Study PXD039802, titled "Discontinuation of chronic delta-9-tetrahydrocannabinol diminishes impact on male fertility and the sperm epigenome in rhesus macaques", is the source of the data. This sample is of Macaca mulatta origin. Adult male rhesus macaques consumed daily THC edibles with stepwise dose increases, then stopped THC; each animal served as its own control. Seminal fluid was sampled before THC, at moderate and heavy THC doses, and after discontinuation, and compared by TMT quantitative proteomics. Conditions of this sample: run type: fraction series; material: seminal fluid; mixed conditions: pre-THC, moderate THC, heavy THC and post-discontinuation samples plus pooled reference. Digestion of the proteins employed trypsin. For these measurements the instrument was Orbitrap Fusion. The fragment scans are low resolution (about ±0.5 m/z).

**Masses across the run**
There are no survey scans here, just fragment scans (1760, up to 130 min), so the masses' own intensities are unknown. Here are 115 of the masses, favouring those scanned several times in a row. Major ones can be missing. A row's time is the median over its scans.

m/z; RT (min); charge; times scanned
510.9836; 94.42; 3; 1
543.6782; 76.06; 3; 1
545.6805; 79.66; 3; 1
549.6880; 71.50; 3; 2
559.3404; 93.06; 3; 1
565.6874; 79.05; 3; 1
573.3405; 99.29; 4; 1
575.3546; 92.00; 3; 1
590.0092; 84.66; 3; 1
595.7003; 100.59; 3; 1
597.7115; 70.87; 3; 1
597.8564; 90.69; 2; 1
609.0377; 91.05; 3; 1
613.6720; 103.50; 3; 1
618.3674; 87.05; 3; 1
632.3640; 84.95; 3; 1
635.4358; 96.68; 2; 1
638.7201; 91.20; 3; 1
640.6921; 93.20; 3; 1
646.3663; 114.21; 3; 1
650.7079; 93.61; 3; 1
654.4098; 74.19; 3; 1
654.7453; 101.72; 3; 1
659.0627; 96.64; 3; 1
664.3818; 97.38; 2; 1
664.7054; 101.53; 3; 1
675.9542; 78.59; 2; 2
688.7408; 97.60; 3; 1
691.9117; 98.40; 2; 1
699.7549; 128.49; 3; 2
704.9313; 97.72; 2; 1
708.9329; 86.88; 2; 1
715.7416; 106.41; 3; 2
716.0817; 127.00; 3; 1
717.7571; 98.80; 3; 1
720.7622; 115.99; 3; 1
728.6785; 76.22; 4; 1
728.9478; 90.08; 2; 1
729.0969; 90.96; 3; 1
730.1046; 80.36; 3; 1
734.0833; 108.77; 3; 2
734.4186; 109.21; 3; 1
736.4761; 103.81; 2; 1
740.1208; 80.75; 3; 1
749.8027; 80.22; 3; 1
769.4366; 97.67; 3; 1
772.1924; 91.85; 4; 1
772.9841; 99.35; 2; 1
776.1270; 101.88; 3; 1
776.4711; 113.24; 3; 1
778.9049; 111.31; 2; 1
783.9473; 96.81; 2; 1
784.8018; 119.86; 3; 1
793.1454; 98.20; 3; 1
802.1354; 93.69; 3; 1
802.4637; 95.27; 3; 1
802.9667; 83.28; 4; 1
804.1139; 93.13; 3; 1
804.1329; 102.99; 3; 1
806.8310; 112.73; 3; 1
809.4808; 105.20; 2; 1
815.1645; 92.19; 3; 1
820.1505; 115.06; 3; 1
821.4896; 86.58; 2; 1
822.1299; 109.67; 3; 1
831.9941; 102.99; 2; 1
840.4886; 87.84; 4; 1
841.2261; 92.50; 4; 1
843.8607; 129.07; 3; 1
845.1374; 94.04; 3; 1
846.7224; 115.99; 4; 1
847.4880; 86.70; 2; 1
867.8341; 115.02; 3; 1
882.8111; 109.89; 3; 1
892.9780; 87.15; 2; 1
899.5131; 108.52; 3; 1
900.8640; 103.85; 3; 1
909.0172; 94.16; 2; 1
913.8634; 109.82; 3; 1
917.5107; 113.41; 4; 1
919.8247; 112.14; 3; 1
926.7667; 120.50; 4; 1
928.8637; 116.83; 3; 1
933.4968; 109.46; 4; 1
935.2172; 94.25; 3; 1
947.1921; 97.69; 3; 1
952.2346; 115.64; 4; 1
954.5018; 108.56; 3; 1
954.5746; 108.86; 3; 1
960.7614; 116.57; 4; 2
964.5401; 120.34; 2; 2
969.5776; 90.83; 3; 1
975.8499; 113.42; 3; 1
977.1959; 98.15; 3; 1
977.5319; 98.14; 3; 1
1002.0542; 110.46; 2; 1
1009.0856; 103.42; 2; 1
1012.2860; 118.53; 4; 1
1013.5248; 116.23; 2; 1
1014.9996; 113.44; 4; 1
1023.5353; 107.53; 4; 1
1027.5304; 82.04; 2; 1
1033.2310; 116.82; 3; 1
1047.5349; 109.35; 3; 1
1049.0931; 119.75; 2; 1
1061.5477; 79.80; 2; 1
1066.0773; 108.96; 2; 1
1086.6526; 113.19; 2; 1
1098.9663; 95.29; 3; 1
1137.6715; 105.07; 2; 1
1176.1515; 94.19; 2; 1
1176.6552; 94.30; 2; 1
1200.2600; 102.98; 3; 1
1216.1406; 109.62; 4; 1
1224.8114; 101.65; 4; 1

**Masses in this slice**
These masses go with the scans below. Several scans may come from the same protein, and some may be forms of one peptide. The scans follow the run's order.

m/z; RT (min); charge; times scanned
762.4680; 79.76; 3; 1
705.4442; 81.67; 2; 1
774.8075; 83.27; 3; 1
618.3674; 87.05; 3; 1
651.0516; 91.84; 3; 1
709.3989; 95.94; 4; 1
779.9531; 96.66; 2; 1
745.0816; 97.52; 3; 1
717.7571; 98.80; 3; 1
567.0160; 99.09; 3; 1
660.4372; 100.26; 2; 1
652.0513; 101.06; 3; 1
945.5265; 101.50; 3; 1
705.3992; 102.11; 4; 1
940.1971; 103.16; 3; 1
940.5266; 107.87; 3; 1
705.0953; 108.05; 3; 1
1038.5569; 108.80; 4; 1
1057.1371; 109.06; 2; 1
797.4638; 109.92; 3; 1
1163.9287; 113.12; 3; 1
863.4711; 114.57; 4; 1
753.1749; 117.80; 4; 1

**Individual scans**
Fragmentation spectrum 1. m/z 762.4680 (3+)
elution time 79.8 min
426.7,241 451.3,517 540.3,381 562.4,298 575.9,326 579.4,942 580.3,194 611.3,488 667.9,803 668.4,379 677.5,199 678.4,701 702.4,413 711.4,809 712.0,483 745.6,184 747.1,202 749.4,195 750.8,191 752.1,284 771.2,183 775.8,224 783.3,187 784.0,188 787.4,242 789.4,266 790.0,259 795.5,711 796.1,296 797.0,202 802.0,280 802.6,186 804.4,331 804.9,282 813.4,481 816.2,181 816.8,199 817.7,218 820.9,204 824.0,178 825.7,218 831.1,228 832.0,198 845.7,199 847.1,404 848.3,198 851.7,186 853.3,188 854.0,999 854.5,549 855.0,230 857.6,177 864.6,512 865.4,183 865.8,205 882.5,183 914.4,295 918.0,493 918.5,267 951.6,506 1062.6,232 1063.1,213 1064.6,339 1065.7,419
Interpreted peaks: 451.3 is y1 | 579.4 is y2 | 678.4 is y3 | 864.6 is y4 | 951.6 is y5 | 1064.6 is y6 | 426.7 is b2²⁺ | 540.3 is b4²⁺ | 575.9 is b5²⁺ | 611.3 is b6²⁺ | 667.9 is b7²⁺ | 711.4 is b8²⁺ | 804.4 is b9²⁺ | 854.0 is b10²⁺ | 918.0 is b11²⁺ | 1062.6 is b4-NH3 | 580.3 is y2+i | 865.4 is y4+i
Sequences that fit: {"[TMTpro]-K[TMTpro]DQVAALSWVQK[TMTpro]": "99%"}

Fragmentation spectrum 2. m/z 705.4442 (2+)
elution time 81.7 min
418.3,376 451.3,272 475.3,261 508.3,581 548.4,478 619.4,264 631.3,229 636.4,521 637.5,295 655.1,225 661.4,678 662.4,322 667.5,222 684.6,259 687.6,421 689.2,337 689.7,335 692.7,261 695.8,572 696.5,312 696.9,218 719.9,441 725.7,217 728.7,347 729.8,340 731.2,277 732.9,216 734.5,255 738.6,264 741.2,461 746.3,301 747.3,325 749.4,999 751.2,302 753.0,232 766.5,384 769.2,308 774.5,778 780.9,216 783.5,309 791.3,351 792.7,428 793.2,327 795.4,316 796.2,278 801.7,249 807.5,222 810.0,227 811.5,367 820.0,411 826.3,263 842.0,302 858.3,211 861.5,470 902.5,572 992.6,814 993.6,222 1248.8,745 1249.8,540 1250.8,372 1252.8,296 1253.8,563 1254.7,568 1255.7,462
Interpreted peaks: 451.3 is y1 | 508.3 is y2 | 636.4 is y3 | 749.4 is y4 | 992.6 is y6 | 418.3 is b1 | 475.3 is b2 | 661.4 is b3 | 774.5 is b4 | 902.5 is b5 | 619.4 is y3-NH3 | 696.5 is parent-H2O²⁺ | 662.4 is b3+i | 993.6 is y6+i
Sequences that fit: {"[TMTpro]-LGWIQGK[TMTpro]": "98%"}

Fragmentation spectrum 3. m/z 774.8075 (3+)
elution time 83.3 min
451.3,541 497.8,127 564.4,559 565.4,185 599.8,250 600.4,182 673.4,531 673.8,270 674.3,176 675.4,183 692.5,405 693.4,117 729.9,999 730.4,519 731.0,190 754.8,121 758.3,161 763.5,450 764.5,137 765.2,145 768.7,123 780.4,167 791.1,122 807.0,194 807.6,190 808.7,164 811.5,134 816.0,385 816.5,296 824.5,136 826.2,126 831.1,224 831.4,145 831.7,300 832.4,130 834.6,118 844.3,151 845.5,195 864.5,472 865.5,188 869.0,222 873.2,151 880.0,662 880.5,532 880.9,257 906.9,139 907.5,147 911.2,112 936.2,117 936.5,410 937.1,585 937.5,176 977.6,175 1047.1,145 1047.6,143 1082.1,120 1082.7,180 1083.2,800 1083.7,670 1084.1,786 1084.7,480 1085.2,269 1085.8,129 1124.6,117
Interpreted peaks: 451.3 is y1 | 564.4 is y2 | 692.5 is y3 | 763.5 is y4 | 864.5 is y5 | 977.6 is y6 | 1124.6 is y7 | 497.8 is b3²⁺ | 599.8 is b5²⁺ | 673.4 is b6²⁺ | 780.4 is b8²⁺ | 816.0 is b9²⁺ | 880.0 is b10²⁺ | 936.5 is b11²⁺ | 675.4 is y3-NH3 | 565.4 is y2+i | 693.4 is y3+i | 764.5 is y4+i
Sequences that fit: {"[TMTpro]-QK[TMTpro]EGFFLTAQLK[TMTpro]": "99%"}

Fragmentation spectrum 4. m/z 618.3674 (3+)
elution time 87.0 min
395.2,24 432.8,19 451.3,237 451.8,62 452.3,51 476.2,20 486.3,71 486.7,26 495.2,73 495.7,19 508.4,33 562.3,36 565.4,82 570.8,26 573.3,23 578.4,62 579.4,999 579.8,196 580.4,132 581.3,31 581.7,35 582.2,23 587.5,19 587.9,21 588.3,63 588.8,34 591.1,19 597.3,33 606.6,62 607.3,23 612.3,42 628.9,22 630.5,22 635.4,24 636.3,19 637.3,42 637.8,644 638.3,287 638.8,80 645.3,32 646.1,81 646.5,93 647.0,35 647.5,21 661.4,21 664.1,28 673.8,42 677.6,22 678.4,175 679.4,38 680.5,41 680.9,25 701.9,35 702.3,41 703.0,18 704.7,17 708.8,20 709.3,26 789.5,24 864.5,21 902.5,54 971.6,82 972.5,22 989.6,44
Relative to scan 1, this peptide measures about 432.30 Da lighter. Recurring here: scan 1's y1, y2, y3 and y4. Shifted by that mass, divided by the ion's charge: scan 1's b10²⁺ to 637.8 (b9²⁺ here).
Interpreted peaks: 451.3 is y1 | 579.4 is y2 | 678.4 is y3 | 864.5 is y4 | 789.5 is b5 | 902.5 is b6 | 989.6 is b7 | 637.8 is b9²⁺ | 661.4 is y3-NH3 | 971.6 is b7-H2O | 679.4 is y3+i
Sequences that fit: {"[TMTpro]-DQVAALSWVQK[TMTpro]": "99%"}

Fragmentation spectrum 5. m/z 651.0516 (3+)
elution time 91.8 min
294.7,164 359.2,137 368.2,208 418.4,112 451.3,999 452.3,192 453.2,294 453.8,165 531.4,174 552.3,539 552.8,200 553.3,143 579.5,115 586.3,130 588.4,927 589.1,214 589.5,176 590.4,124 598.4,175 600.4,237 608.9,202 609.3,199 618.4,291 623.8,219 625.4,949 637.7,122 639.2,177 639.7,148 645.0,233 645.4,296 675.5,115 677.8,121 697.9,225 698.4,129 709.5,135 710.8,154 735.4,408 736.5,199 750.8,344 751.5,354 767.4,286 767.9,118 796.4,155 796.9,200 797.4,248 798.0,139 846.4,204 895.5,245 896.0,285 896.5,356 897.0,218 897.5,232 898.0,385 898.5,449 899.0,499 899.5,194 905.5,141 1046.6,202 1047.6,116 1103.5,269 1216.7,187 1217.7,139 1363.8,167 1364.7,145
Interpreted peaks: 451.3 is y1 | 588.4 is y2 | 294.7 is y2²⁺ | 735.4 is y3 | 368.2 is y3²⁺ | 905.5 is y5 | 453.2 is y5²⁺ | 710.8 is y10²⁺ | 767.4 is y11²⁺ | 418.4 is b1 | 531.4 is b2 | 618.4 is b3 | 846.4 is b5 | 1046.6 is b7 | 1103.5 is b8 | 552.3 is b8²⁺ | 1216.7 is b9 | 608.9 is b9²⁺ | 1363.8 is b10 | 750.8 is b11²⁺ | 600.4 is b3-H2O | 452.3 is y1+i | 736.5 is y3+i | 1047.6 is b7+i | 1217.7 is b9+i | 1364.7 is b10+i
Sequences that fit: {"[TMTpro]-ILSPMAEGLFHK[TMTpro]": "99%"}

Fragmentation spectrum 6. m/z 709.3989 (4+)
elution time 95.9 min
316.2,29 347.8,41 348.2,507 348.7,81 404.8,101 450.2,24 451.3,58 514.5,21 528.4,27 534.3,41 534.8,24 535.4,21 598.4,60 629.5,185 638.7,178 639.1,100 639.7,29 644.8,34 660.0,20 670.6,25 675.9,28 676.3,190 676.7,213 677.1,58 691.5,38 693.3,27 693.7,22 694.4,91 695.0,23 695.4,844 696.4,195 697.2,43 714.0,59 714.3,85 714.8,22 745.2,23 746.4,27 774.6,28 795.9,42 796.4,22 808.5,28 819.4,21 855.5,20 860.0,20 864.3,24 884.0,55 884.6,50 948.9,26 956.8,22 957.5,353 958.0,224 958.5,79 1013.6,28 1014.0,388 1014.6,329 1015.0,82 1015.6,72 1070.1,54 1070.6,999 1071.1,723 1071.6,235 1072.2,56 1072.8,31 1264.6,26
Interpreted peaks: 451.3 is y1 | 598.4 is y2 | 695.4 is y3 | 808.5 is y4 | 404.8 is y4²⁺ | 956.8 is b7 | 855.5 is b13²⁺ | 884.0 is b14²⁺ | 957.5 is b15²⁺ | 1014.0 is b16²⁺ | 1070.6 is b17²⁺ | 348.2 is a1 | 696.4 is y3+i
Sequences that fit: {"[TMTpro]-AIPSIIGVNNHEC[Carbamidomethyl]GFLLPM[Oxidation]K[TMTpro]": "90%"}

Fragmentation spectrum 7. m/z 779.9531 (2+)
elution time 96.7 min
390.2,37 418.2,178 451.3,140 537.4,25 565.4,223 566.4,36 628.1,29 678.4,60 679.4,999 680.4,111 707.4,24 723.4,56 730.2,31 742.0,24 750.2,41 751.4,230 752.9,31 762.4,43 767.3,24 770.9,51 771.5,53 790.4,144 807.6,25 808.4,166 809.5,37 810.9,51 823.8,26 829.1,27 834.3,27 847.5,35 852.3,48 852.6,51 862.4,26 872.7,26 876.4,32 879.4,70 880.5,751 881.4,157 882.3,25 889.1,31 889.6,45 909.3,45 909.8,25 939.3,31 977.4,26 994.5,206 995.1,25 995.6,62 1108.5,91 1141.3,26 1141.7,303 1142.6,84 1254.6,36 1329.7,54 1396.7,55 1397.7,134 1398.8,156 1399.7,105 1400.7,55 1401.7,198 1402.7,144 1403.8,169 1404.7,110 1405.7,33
Interpreted peaks: 451.3 is y1 | 679.4 is y3 | 808.4 is y4 | 994.5 is y5 | 1141.7 is y6 | 418.2 is b1 | 565.4 is b2 | 751.4 is b3 | 880.5 is b4 | 1108.5 is b6 | 790.4 is y4-H2O | 862.4 is b4-H2O | 390.2 is a1 | 537.4 is a2 | 723.4 is a3 | 770.9 is parent-H2O²⁺ | 566.4 is b2+i | 680.4 is y3+i | 809.5 is y4+i | 881.4 is b4+i | 1142.6 is y6+i
Sequences that fit: {"[TMTpro]-LFWEPMK[TMTpro]": "99%"}

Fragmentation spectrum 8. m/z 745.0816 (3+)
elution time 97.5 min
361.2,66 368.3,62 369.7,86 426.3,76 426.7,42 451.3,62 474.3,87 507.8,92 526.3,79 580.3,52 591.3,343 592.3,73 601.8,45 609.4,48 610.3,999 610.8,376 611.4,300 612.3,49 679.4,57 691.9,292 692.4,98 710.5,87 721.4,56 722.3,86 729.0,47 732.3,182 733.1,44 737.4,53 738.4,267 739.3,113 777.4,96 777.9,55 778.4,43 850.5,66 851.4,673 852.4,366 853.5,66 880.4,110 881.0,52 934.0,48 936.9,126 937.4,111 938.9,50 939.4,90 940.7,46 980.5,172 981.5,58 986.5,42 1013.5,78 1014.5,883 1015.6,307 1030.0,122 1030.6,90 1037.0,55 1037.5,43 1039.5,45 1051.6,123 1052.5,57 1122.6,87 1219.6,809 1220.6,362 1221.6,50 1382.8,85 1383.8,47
Interpreted peaks: 361.2 is y2 | 474.3 is y3 | 852.4 is y6 | 980.5 is y7 | 1051.6 is y8 | 526.3 is y8²⁺ | 1122.6 is y9 | 1219.6 is y10 | 610.3 is y10²⁺ | 1382.8 is y11 | 692.4 is y11²⁺ | 591.3 is b3 | 738.4 is b4 | 851.4 is b5 | 1014.5 is b6 | 507.8 is b6²⁺ | 880.4 is b13²⁺ | 936.9 is b14²⁺ | 1030.0 is b15²⁺ | 722.3 is y5-NH3 | 710.5 is a4 | 986.5 is a6 | 592.3 is b3+i | 853.5 is y6+i | 981.5 is y7+i | 1015.6 is b6+i | 1052.5 is y8+i | 1220.6 is y10+i | 1383.8 is y11+i
Sequences that fit: {"[TMTpro]-SAQFLYPAAQLQHLWR": "99%"}

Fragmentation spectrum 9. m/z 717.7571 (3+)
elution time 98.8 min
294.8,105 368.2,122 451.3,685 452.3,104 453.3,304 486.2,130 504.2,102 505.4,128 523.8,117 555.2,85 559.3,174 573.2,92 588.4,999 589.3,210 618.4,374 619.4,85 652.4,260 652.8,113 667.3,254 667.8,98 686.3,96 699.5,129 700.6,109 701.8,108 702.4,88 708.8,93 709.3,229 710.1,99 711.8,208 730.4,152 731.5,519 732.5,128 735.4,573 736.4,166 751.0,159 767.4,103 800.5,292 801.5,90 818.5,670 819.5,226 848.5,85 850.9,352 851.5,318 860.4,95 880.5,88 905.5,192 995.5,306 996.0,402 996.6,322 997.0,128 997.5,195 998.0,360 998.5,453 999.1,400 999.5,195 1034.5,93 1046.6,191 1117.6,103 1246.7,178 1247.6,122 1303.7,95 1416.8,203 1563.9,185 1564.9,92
Relative to scan 5, the neutral mass is about 200.12 Da heavier. The peaks in common include scan 5's y1, y2, y2²⁺, y3, y3²⁺, y5, y5²⁺ and y11²⁺. Shifted by that mass: that scan's b1 to 618.4 (b3 here), b2 to 731.5 (b4 here), b3 to 818.5 (b5 here), b5 to 1046.6 (b7 here), b7 to 1246.7 (b9 here).
Interpreted peaks: 451.3 is y1 | 588.4 is y2 | 294.8 is y2²⁺ | 735.4 is y3 | 368.2 is y3²⁺ | 848.5 is y4 | 905.5 is y5 | 453.3 is y5²⁺ | 1034.5 is y6 | 667.3 is y9²⁺ | 767.4 is y11²⁺ | 880.5 is y13²⁺ | 505.4 is b2 | 618.4 is b3 | 731.5 is b4 | 818.5 is b5 | 1046.6 is b7 | 523.8 is b7²⁺ | 1117.6 is b8 | 559.3 is b8²⁺ | 1246.7 is b9 | 1303.7 is b10 | 652.4 is b10²⁺ | 1416.8 is b11 | 709.3 is b11²⁺ | 1563.9 is b12 | 850.9 is b13²⁺ | 800.5 is b5-H2O | 711.8 is parent-H2O³⁺ | 452.3 is y1+i | 589.3 is y2+i | 619.4 is b3+i | 732.5 is b4+i | 736.4 is y3+i | 801.5 is b5-H2O+i | 819.5 is b5+i | 1247.6 is b9+i | 1564.9 is b12+i
Sequences that fit: {"[TMTpro]-SLILSPMAEGLFHK[TMTpro]": "99%"}

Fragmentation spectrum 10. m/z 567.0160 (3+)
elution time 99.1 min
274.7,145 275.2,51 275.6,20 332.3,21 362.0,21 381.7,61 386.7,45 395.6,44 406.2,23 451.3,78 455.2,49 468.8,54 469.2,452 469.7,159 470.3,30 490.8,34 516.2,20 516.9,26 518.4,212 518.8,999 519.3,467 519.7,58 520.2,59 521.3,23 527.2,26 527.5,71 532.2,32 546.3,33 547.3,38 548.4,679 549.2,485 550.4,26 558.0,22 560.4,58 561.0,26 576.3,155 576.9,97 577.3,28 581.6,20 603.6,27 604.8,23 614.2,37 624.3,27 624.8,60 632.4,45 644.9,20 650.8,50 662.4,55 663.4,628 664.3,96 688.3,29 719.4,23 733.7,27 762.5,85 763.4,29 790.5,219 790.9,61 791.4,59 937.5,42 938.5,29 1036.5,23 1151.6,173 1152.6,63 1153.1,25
Interpreted peaks: 451.3 is y1 | 548.4 is y2 | 274.7 is y2²⁺ | 663.4 is y3 | 762.5 is y4 | 490.8 is y6²⁺ | 406.2 is b1 | 519.3 is b2 | 632.4 is b3 | 719.4 is b4 | 790.5 is b5 | 937.5 is b6 | 469.2 is b6²⁺ | 1036.5 is b7 | 518.8 is b7²⁺ | 1151.6 is b8 | 576.3 is b8²⁺ | 624.8 is b9²⁺ | 664.3 is y3+i | 763.4 is y4+i | 938.5 is b6+i | 1152.6 is b8+i
Sequences that fit: {"[TMTpro]-TLLSAFVDPK[TMTpro]": "99%"}

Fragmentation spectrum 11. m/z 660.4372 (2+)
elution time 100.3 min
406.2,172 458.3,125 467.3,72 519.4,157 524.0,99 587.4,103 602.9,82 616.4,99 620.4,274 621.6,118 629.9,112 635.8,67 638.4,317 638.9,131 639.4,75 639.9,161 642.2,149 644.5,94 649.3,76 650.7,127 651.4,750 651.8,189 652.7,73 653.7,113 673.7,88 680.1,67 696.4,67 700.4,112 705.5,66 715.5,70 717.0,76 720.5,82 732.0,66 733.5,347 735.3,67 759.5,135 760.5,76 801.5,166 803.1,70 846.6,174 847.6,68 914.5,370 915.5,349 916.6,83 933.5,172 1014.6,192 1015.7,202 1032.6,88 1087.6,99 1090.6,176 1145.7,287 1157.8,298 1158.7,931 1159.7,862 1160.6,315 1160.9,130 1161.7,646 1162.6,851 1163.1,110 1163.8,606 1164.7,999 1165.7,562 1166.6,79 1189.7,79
Interpreted peaks: 587.4 is y5 | 700.4 is y6 | 801.5 is y7 | 914.5 is y8 | 406.2 is b1 | 519.4 is b2 | 620.4 is b3 | 733.5 is b4 | 846.6 is b5 | 933.5 is b6 | 1032.6 is b7 | 1145.7 is b8 | 715.5 is b4-H2O | 1014.6 is b7-H2O | 705.5 is a4 | 651.4 is parent-H2O²⁺ | 847.6 is b5+i
Sequences that fit: {"[TMTpro]-TLTLLSVLR": "99%"}

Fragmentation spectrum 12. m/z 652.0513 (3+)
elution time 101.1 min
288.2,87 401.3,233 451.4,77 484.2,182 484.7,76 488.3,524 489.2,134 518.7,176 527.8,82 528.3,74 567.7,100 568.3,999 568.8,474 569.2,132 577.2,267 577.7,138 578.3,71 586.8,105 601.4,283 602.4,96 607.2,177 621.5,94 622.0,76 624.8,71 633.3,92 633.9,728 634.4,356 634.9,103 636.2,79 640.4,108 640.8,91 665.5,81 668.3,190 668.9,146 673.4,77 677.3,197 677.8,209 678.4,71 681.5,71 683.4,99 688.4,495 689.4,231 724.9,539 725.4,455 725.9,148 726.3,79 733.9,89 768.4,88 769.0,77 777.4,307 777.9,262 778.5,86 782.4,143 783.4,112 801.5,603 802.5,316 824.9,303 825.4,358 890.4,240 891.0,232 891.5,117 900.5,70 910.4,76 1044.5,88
Interpreted peaks: 288.2 is y2 | 401.3 is y3 | 488.3 is y4 | 601.4 is y5 | 688.4 is y6 | 801.5 is y7 | 900.5 is y8 | 1044.5 is y10 | 586.8 is y11²⁺ | 683.4 is b4 | 782.4 is b5 | 910.4 is b6 | 527.8 is b8²⁺ | 577.2 is b9²⁺ | 633.9 is b10²⁺ | 677.3 is b11²⁺ | 733.9 is b12²⁺ | 777.4 is b13²⁺ | 891.0 is b15²⁺ | 665.5 is b4-H2O | 518.7 is b8-H2O²⁺ | 624.8 is b10-H2O²⁺ | 724.9 is b12-H2O²⁺ | 768.4 is b13-H2O²⁺ | 824.9 is b14-H2O²⁺ | 568.3 is a3 or b9-H2O²⁺ | 489.2 is y4+i | 602.4 is y5+i | 689.4 is y6+i | 802.5 is y7+i
Sequences that fit: {"[TMTpro]-YGASVQGSVLSLSLLR": "99%"}

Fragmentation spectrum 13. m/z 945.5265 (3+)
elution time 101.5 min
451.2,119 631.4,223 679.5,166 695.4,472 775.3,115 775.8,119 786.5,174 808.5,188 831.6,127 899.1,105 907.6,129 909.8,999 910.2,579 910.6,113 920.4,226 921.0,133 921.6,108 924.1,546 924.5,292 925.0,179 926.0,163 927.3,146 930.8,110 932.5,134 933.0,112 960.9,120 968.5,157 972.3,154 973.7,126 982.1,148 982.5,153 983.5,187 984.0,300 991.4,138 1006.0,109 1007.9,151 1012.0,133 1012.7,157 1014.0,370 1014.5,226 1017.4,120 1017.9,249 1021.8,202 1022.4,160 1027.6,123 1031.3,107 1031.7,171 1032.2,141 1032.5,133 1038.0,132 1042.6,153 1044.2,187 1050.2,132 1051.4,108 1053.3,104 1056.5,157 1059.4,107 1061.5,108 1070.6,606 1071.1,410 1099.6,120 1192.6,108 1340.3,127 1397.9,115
Same neutral mass as scan 6, at another charge, but 6 min later. Shared peaks include scan 6's b16²⁺, b17²⁺, y1, y3 and y4.
Interpreted peaks: 451.2 is y1 | 695.4 is y3 | 808.5 is y4 | 968.5 is y14²⁺ | 786.5 is b5 | 775.3 is b12²⁺ | 1014.0 is b16²⁺ | 1070.6 is b17²⁺ | 1192.6 is b19²⁺
Sequences that fit: {"[TMTpro]-AIPSIIGVNNHEC[Carbamidomethyl]GFLLPM[Oxidation]K[TMTpro]": "90%"}

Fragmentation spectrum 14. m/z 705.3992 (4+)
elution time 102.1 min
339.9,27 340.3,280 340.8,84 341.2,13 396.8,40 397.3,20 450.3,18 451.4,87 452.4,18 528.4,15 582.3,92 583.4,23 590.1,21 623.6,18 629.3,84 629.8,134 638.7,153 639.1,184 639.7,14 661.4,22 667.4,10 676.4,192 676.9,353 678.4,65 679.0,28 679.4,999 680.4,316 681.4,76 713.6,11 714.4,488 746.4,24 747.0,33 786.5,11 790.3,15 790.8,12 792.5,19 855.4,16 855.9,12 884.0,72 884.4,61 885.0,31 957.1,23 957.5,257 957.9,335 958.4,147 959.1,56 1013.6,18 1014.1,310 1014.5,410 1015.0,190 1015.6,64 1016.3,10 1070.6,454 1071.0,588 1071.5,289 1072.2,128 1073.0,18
Compared with scan 13, the neutral mass is about 15.99 Da lighter. Shared peaks include that scan's b17²⁺ and y1. Shifted by that mass: that scan's y3 to 679.4.
Interpreted peaks: 451.4 is y1 | 582.3 is y2 | 679.4 is y3 | 340.3 is y3²⁺ | 396.8 is y4²⁺ | 678.4 is y15³⁺ | 884.0 is b14²⁺ | 957.9 is b15²⁺ | 1014.5 is b16²⁺ | 1071.0 is b17²⁺ | 661.4 is y3-H2O | 452.4 is y1+i | 583.4 is y2+i | 680.4 is y3+i
Sequences that fit: {"[TMTpro]-AIPSIIGVNNHEC[Carbamidomethyl]GFLLPMK[TMTpro]": "90%"}

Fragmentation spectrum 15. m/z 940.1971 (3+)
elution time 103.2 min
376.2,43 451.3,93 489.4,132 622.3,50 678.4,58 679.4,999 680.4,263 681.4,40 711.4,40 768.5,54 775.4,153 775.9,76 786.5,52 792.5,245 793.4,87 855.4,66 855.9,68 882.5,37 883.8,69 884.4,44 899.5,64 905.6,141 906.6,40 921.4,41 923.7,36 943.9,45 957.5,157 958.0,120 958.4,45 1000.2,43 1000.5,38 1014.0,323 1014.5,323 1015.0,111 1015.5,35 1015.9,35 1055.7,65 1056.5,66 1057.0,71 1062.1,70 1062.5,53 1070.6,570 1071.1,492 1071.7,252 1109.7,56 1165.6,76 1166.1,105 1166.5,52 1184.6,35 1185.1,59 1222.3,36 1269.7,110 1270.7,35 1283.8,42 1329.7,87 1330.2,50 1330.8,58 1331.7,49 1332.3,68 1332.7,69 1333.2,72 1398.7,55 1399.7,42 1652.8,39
Same neutral mass as scan 14, at another charge. Recurring here: scan 14's b15²⁺, b16²⁺, b17²⁺, y1 and y3.
Interpreted peaks: 451.3 is y1 | 679.4 is y3 | 792.5 is y4 | 905.6 is y5 | 1109.7 is y7 | 1269.7 is y8 | 1398.7 is y9 | 882.5 is y12²⁺ | 1166.1 is y18²⁺ | 1222.3 is y19²⁺ | 376.2 is b1 | 489.4 is b2 | 786.5 is b5 | 899.5 is b6 | 1055.7 is b8 | 1283.8 is b10 | 775.4 is b12²⁺ | 855.4 is b13²⁺ | 957.5 is b15²⁺ | 1014.5 is b16²⁺ | 1070.6 is b17²⁺ | 1184.6 is b19²⁺ | 680.4 is y3+i | 793.4 is y4+i | 906.6 is y5+i | 1270.7 is y8+i | 1399.7 is y9+i
Sequences that fit: {"[TMTpro]-AIPSIIGVNNHEC[Carbamidomethyl]GFLLPMK[TMTpro]": "99%"}

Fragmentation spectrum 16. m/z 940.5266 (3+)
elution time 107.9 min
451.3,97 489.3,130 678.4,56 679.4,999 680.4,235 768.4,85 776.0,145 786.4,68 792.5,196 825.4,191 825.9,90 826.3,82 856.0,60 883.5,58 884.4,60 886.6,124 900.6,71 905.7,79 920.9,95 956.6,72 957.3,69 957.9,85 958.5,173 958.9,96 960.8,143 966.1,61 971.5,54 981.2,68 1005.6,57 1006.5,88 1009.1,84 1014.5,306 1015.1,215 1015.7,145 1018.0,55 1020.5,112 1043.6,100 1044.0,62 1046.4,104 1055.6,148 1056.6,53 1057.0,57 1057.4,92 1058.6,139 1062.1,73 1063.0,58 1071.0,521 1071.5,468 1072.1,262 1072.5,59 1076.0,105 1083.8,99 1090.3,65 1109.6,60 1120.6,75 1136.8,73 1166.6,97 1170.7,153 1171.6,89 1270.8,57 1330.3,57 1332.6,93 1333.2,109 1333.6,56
Against scan 15, the neutral mass is about 0.99 Da heavier. Recurring here: scan 15's b5, b8, b16²⁺, b17²⁺, y1, y3, y4 and y7.
Interpreted peaks: 451.3 is y1 | 679.4 is y3 | 792.5 is y4 | 1109.6 is y7 | 825.4 is y11²⁺ | 960.8 is y14²⁺ | 1018.0 is y15²⁺ | 1166.6 is y18²⁺ | 489.3 is b2 | 786.4 is b5 | 956.6 is b7 | 1055.6 is b8 | 1170.7 is b9 | 776.0 is b12²⁺ | 856.0 is b13²⁺ | 884.4 is b14²⁺ | 958.5 is b15²⁺ | 1014.5 is b16²⁺ | 1071.0 is b17²⁺ | 1005.6 is b16-H2O²⁺ | 1062.1 is b17-H2O²⁺ | 768.4 is y10²⁺ or b5-H2O | 680.4 is y3+i | 1056.6 is b8+i | 1171.6 is b9+i
Sequences that fit: {"[TMTpro]-AIPSIIGVN[Deamidated]NHEC[Carbamidomethyl]GFLLPMK[TMTpro]": "85%", "[TMTpro]-AIPSIIGVNN[Deamidated]HEC[Carbamidomethyl]GFLLPMK[TMTpro]": "10%"}
The site of the modification is ambiguous.

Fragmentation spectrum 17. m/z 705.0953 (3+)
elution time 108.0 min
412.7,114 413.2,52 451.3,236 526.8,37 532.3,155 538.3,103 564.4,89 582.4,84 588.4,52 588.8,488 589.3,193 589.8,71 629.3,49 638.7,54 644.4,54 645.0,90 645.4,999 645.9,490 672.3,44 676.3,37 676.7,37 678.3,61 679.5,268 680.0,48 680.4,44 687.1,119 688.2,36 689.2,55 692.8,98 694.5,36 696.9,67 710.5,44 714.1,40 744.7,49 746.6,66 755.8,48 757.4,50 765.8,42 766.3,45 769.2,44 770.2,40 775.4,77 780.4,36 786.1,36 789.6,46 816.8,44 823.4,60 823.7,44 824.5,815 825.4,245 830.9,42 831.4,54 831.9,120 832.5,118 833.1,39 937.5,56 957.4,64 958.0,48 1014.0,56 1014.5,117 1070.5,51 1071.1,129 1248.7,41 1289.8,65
Interpreted peaks: 451.3 is y1 | 564.4 is y2 | 824.5 is y4 | 412.7 is y4²⁺ | 937.5 is y5 | 532.3 is b8²⁺ | 588.8 is b9²⁺ | 1289.8 is b10 | 645.4 is b10²⁺ | 775.4 is b12²⁺ | 831.9 is b13²⁺ | 825.4 is y4+i
Sequences that fit: {"[TMTpro]-AIMESGVAIIPYLK[TMTpro]": "90%"}

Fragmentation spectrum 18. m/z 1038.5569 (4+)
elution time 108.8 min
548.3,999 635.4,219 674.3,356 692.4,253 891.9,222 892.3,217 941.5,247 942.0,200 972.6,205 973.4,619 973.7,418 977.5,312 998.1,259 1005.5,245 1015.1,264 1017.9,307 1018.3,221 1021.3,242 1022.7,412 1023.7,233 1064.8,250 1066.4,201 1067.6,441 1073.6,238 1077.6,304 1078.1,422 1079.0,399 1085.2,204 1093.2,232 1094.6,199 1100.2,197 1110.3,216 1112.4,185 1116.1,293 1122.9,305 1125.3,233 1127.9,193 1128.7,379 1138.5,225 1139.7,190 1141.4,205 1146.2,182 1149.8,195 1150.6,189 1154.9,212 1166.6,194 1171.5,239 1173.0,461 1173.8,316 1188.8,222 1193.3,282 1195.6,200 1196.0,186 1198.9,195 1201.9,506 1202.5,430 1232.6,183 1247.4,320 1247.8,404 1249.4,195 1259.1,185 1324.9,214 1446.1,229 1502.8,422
Interpreted peaks: 548.3 is y2 | 635.4 is y3 | 692.4 is y4 | 891.9 is b10²⁺ | 941.5 is b11²⁺ | 977.5 is b12²⁺ | 1005.5 is b13²⁺ | 1446.1 is b20²⁺ | 1502.8 is b21²⁺
Sequences that fit: {"[TMTpro]-LDK[TMTpro]QGNFNAWVAGSYSNDQWLQVDLGSPK[TMTpro] as its M+1 isotope": "55%", "[TMTpro]-LDK[TMTpro]QGNFNAWVAGSYSN[Deamidated]DQWLQVDLGSPK[TMTpro]": "15%", "[TMTpro]-LDK[TMTpro]QGNFN[Deamidated]AWVAGSYSNDQWLQVDLGSPK[TMTpro]": "5%", "[TMTpro]-LDK[TMTpro]QGN[Deamidated]FNAWVAGSYSNDQWLQVDLGSPK[TMTpro]": "5%"}
Deamidation and a 13C precursor both add about 1 Da.

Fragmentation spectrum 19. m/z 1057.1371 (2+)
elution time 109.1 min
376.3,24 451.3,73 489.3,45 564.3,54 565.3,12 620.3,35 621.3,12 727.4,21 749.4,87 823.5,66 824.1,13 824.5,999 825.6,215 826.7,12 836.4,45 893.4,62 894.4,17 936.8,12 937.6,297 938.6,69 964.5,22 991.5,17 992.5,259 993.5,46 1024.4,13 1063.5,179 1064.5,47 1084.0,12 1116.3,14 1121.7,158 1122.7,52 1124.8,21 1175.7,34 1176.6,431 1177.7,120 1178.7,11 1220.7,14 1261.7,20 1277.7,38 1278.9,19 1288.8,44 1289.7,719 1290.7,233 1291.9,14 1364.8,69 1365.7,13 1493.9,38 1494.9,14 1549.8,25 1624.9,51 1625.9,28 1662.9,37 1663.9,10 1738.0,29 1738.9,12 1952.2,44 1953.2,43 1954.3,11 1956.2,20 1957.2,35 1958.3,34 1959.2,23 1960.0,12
The same neutral mass as scan 17, at another charge. The peaks in common include that scan's b10, y1, y2, y4 and y5.
Interpreted peaks: 451.3 is y1 | 564.3 is y2 | 727.4 is y3 | 824.5 is y4 | 937.6 is y5 | 1121.7 is y7 | 1277.7 is y9 | 1364.8 is y10 | 1493.9 is y11 | 1624.9 is y12 | 1738.0 is y13 | 376.3 is b1 | 489.3 is b2 | 620.3 is b3 | 749.4 is b4 | 836.4 is b5 | 893.4 is b6 | 992.5 is b7 | 1063.5 is b8 | 1176.6 is b9 | 1289.7 is b10 | 1549.8 is b12 | 1662.9 is b13 | 964.5 is a7 | 565.3 is y2+i | 621.3 is b3+i | 825.6 is y4+i | 894.4 is b6+i | 938.6 is y5+i | 993.5 is b7+i | 1064.5 is b8+i | 1122.7 is y7+i | 1177.7 is b9+i | 1278.9 is y9+i | 1290.7 is b10+i | 1365.7 is y10+i | 1494.9 is y11+i | 1625.9 is y12+i | 1663.9 is b13+i | 1738.9 is y13+i
Sequences that fit: {"[TMTpro]-AIMESGVAIIPYLK[TMTpro]": "99%"}

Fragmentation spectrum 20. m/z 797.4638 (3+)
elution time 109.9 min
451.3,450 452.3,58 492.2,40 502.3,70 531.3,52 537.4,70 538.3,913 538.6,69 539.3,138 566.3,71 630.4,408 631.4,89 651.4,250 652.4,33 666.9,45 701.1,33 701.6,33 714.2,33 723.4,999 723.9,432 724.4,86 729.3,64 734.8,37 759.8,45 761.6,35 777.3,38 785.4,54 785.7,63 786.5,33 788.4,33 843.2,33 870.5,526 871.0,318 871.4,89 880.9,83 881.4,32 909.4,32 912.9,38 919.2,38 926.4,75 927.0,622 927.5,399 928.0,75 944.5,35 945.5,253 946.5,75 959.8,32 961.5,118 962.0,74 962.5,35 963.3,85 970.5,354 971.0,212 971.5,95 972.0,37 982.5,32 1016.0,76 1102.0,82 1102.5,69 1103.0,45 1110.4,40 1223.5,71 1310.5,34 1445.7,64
Interpreted peaks: 451.3 is y1 | 538.3 is y2 | 651.4 is y3 | 945.5 is y5 | 880.9 is y12²⁺ | 531.3 is b2 | 630.4 is b3 | 666.9 is b9²⁺ | 1445.7 is b10 | 723.4 is b10²⁺ | 870.5 is b12²⁺ | 927.0 is b13²⁺ | 970.5 is b14²⁺ | 961.5 is b14-H2O²⁺ or a6 | 452.3 is y1+i | 631.4 is b3+i | 652.4 is y3+i | 946.5 is y5+i
Sequences that fit: {"[TMTpro]-IIVPM[Oxidation]DTQNIFFISK[TMTpro]": "99%"}

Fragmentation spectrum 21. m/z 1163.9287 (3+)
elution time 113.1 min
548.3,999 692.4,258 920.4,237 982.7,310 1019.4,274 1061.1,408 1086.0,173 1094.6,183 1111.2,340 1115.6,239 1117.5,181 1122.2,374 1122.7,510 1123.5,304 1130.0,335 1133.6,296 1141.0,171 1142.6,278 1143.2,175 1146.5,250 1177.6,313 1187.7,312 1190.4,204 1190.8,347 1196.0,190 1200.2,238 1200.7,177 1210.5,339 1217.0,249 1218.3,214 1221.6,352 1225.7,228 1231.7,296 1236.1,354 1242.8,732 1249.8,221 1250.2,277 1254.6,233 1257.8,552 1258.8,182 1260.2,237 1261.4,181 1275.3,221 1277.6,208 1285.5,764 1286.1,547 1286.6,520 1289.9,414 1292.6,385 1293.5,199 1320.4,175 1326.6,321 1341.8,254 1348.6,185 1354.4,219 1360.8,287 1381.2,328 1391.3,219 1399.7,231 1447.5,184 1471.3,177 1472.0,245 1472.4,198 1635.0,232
Interpreted peaks: 548.3 is y2 | 692.4 is y4 | 920.4 is y6 | 1277.6 is y20²⁺ | 1122.7 is b7 | 1221.6 is b8 | 1292.6 is b9 | 1115.6 is b17²⁺ | 1236.1 is b19²⁺ | 1285.5 is b20²⁺ | 1399.7 is b22²⁺ | 1472.0 is b24²⁺ | 1094.6 is a7 | 1123.5 is b7+i | 1293.5 is b9+i
Sequences that fit: {"[TMTpro]-QGNFNAWVAGSYSNDQWLQVDLGSPK[TMTpro]": "90%"}

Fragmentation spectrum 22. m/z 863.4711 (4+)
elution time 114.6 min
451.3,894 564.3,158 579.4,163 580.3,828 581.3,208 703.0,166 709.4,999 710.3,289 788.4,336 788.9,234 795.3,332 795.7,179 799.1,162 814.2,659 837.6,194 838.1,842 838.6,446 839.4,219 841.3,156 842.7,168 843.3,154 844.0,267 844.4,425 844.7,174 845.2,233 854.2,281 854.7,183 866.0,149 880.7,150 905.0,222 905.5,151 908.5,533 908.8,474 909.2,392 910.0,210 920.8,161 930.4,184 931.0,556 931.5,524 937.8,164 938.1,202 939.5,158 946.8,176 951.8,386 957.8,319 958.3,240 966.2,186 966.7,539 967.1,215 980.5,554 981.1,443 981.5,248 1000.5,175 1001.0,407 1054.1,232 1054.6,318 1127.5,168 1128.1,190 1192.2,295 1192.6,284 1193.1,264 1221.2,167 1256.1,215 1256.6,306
Interpreted peaks: 451.3 is y1 | 580.3 is y2 | 709.4 is y3 | 838.6 is y4 | 939.5 is y5 | 795.3 is y11²⁺ | 938.1 is y14²⁺ | 788.4 is b9²⁺ | 931.0 is b12²⁺ | 980.5 is b13²⁺ | 1054.1 is b14²⁺ | 1128.1 is b15²⁺ | 1192.2 is b16²⁺ | 1221.2 is b17²⁺ | 1256.6 is b18²⁺ | 581.3 is y2+i | 710.3 is y3+i
Sequences that fit: {"[TMTpro]-FVFGGAFLK[TMTpro]GDIVM[Oxidation]FEGATEEEK[TMTpro] as its M+1 isotope": "99%"}

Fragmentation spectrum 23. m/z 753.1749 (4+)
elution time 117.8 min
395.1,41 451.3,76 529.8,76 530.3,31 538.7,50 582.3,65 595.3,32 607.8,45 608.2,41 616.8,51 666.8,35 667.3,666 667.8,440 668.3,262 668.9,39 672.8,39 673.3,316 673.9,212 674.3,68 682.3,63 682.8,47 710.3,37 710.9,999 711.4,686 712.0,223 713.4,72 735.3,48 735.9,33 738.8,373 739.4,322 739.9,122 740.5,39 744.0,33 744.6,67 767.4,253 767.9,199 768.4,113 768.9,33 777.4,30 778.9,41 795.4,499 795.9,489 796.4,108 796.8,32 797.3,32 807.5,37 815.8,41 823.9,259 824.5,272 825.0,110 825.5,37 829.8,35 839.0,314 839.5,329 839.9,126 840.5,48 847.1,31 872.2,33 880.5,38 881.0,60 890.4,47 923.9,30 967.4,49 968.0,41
Against scan 9, the neutral mass is about 858.42 Da heavier. Shared peaks include scan 9's y1, y9²⁺ and y11²⁺.
Interpreted peaks: 451.3 is y1 | 667.3 is y9²⁺ | 710.9 is y10²⁺ | 767.4 is y11²⁺ | 824.5 is y12²⁺ | 777.4 is b6 | 890.4 is b7 | 738.8 is b13²⁺ | 795.4 is b14²⁺ | 839.5 is b15²⁺ | 673.3 is b12-H2O²⁺
Sequences that fit: {"[TMTpro]-GESAGAISVSSLILSPMAEGLFHK[TMTpro]": "99%"}

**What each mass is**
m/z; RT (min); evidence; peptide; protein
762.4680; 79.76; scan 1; [TMTpro]-K[TMTpro]DQVAALSWVQK[TMTpro]; CES5A
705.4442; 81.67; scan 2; [TMTpro]-LGWIQGK[TMTpro]; CES5A
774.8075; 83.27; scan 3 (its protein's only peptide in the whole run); [TMTpro]-QK[TMTpro]EGFFLTAQLK[TMTpro]; THBS2 (rests on one peptide)
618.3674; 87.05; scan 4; [TMTpro]-DQVAALSWVQK[TMTpro]; CES5A
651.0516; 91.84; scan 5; [TMTpro]-ILSPMAEGLFHK[TMTpro]; CES5A
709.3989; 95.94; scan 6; [TMTpro]-AIPSIIGVNNHEC[Carbamidomethyl]GFLLPM[Oxidation]K[TMTpro]; CES5A
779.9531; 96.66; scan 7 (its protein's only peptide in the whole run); [TMTpro]-LFWEPMK[TMTpro]; GPX3 (rests on one peptide)
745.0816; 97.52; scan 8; [TMTpro]-SAQFLYPAAQLQHLWR; MAN2C1
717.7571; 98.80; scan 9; [TMTpro]-SLILSPMAEGLFHK[TMTpro]; CES5A
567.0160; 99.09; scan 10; [TMTpro]-TLLSAFVDPK[TMTpro]; SERPINA3
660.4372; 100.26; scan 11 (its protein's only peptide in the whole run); [TMTpro]-TLTLLSVLR; Ig-like domain-containing protein (G8F1L0) (rests on one peptide)
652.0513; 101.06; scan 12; [TMTpro]-YGASVQGSVLSLSLLR; MAN2C1
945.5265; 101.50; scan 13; [TMTpro]-AIPSIIGVNNHEC[Carbamidomethyl]GFLLPM[Oxidation]K[TMTpro]; CES5A
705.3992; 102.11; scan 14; [TMTpro]-AIPSIIGVNNHEC[Carbamidomethyl]GFLLPMK[TMTpro]; CES5A
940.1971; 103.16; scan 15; [TMTpro]-AIPSIIGVNNHEC[Carbamidomethyl]GFLLPMK[TMTpro]; CES5A
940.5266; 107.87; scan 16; [TMTpro]-AIPSIIGVN[Deamidated]NHEC[Carbamidomethyl]GFLLPMK[TMTpro] (site uncertain); CES5A
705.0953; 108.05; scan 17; [TMTpro]-AIMESGVAIIPYLK[TMTpro]; CES5A
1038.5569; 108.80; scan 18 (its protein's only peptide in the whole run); [TMTpro]-LDK[TMTpro]QGNFNAWVAGSYSNDQWLQVDLGSPK[TMTpro] as its M+1 isotope (uncertain); MFGE8, if the peptide is right (rests on one peptide)
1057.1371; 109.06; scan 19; [TMTpro]-AIMESGVAIIPYLK[TMTpro]; CES5A
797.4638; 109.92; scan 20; [TMTpro]-IIVPM[Oxidation]DTQNIFFISK[TMTpro]; SERPINA3
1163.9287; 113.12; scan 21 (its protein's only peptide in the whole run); [TMTpro]-QGNFNAWVAGSYSNDQWLQVDLGSPK[TMTpro]; MFGE8 (rests on one peptide)
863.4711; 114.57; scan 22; [TMTpro]-FVFGGAFLK[TMTpro]GDIVM[Oxidation]FEGATEEEK[TMTpro] as its M+1 isotope; CES5A
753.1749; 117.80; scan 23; [TMTpro]-GESAGAISVSSLILSPMAEGLFHK[TMTpro]; CES5A

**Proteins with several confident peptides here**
- Scans 1, 2, 4, 5, 6, 9, 13, 14, 15, 16, 17, 19, 22 and 23: 9 peptides of Carboxylic ester hydrolase (CES5A, F7AIM4). These scans cover residues 66-72, 225-236, 252-289, 362-381 and 488-510 of its 604 residues.
- Scans 8 and 12: 2 peptides of Alpha-mannosidase 2C1 (MAN2C1, I0FGW0). These scans cover residues 554-569 and 873-888 of its 1040 residues.
- Scans 10 and 20: 2 peptides of Serpin family A member 3 (SERPINA3, F6SL92). These scans cover residues 381-390 and 402-416 of its 423 residues.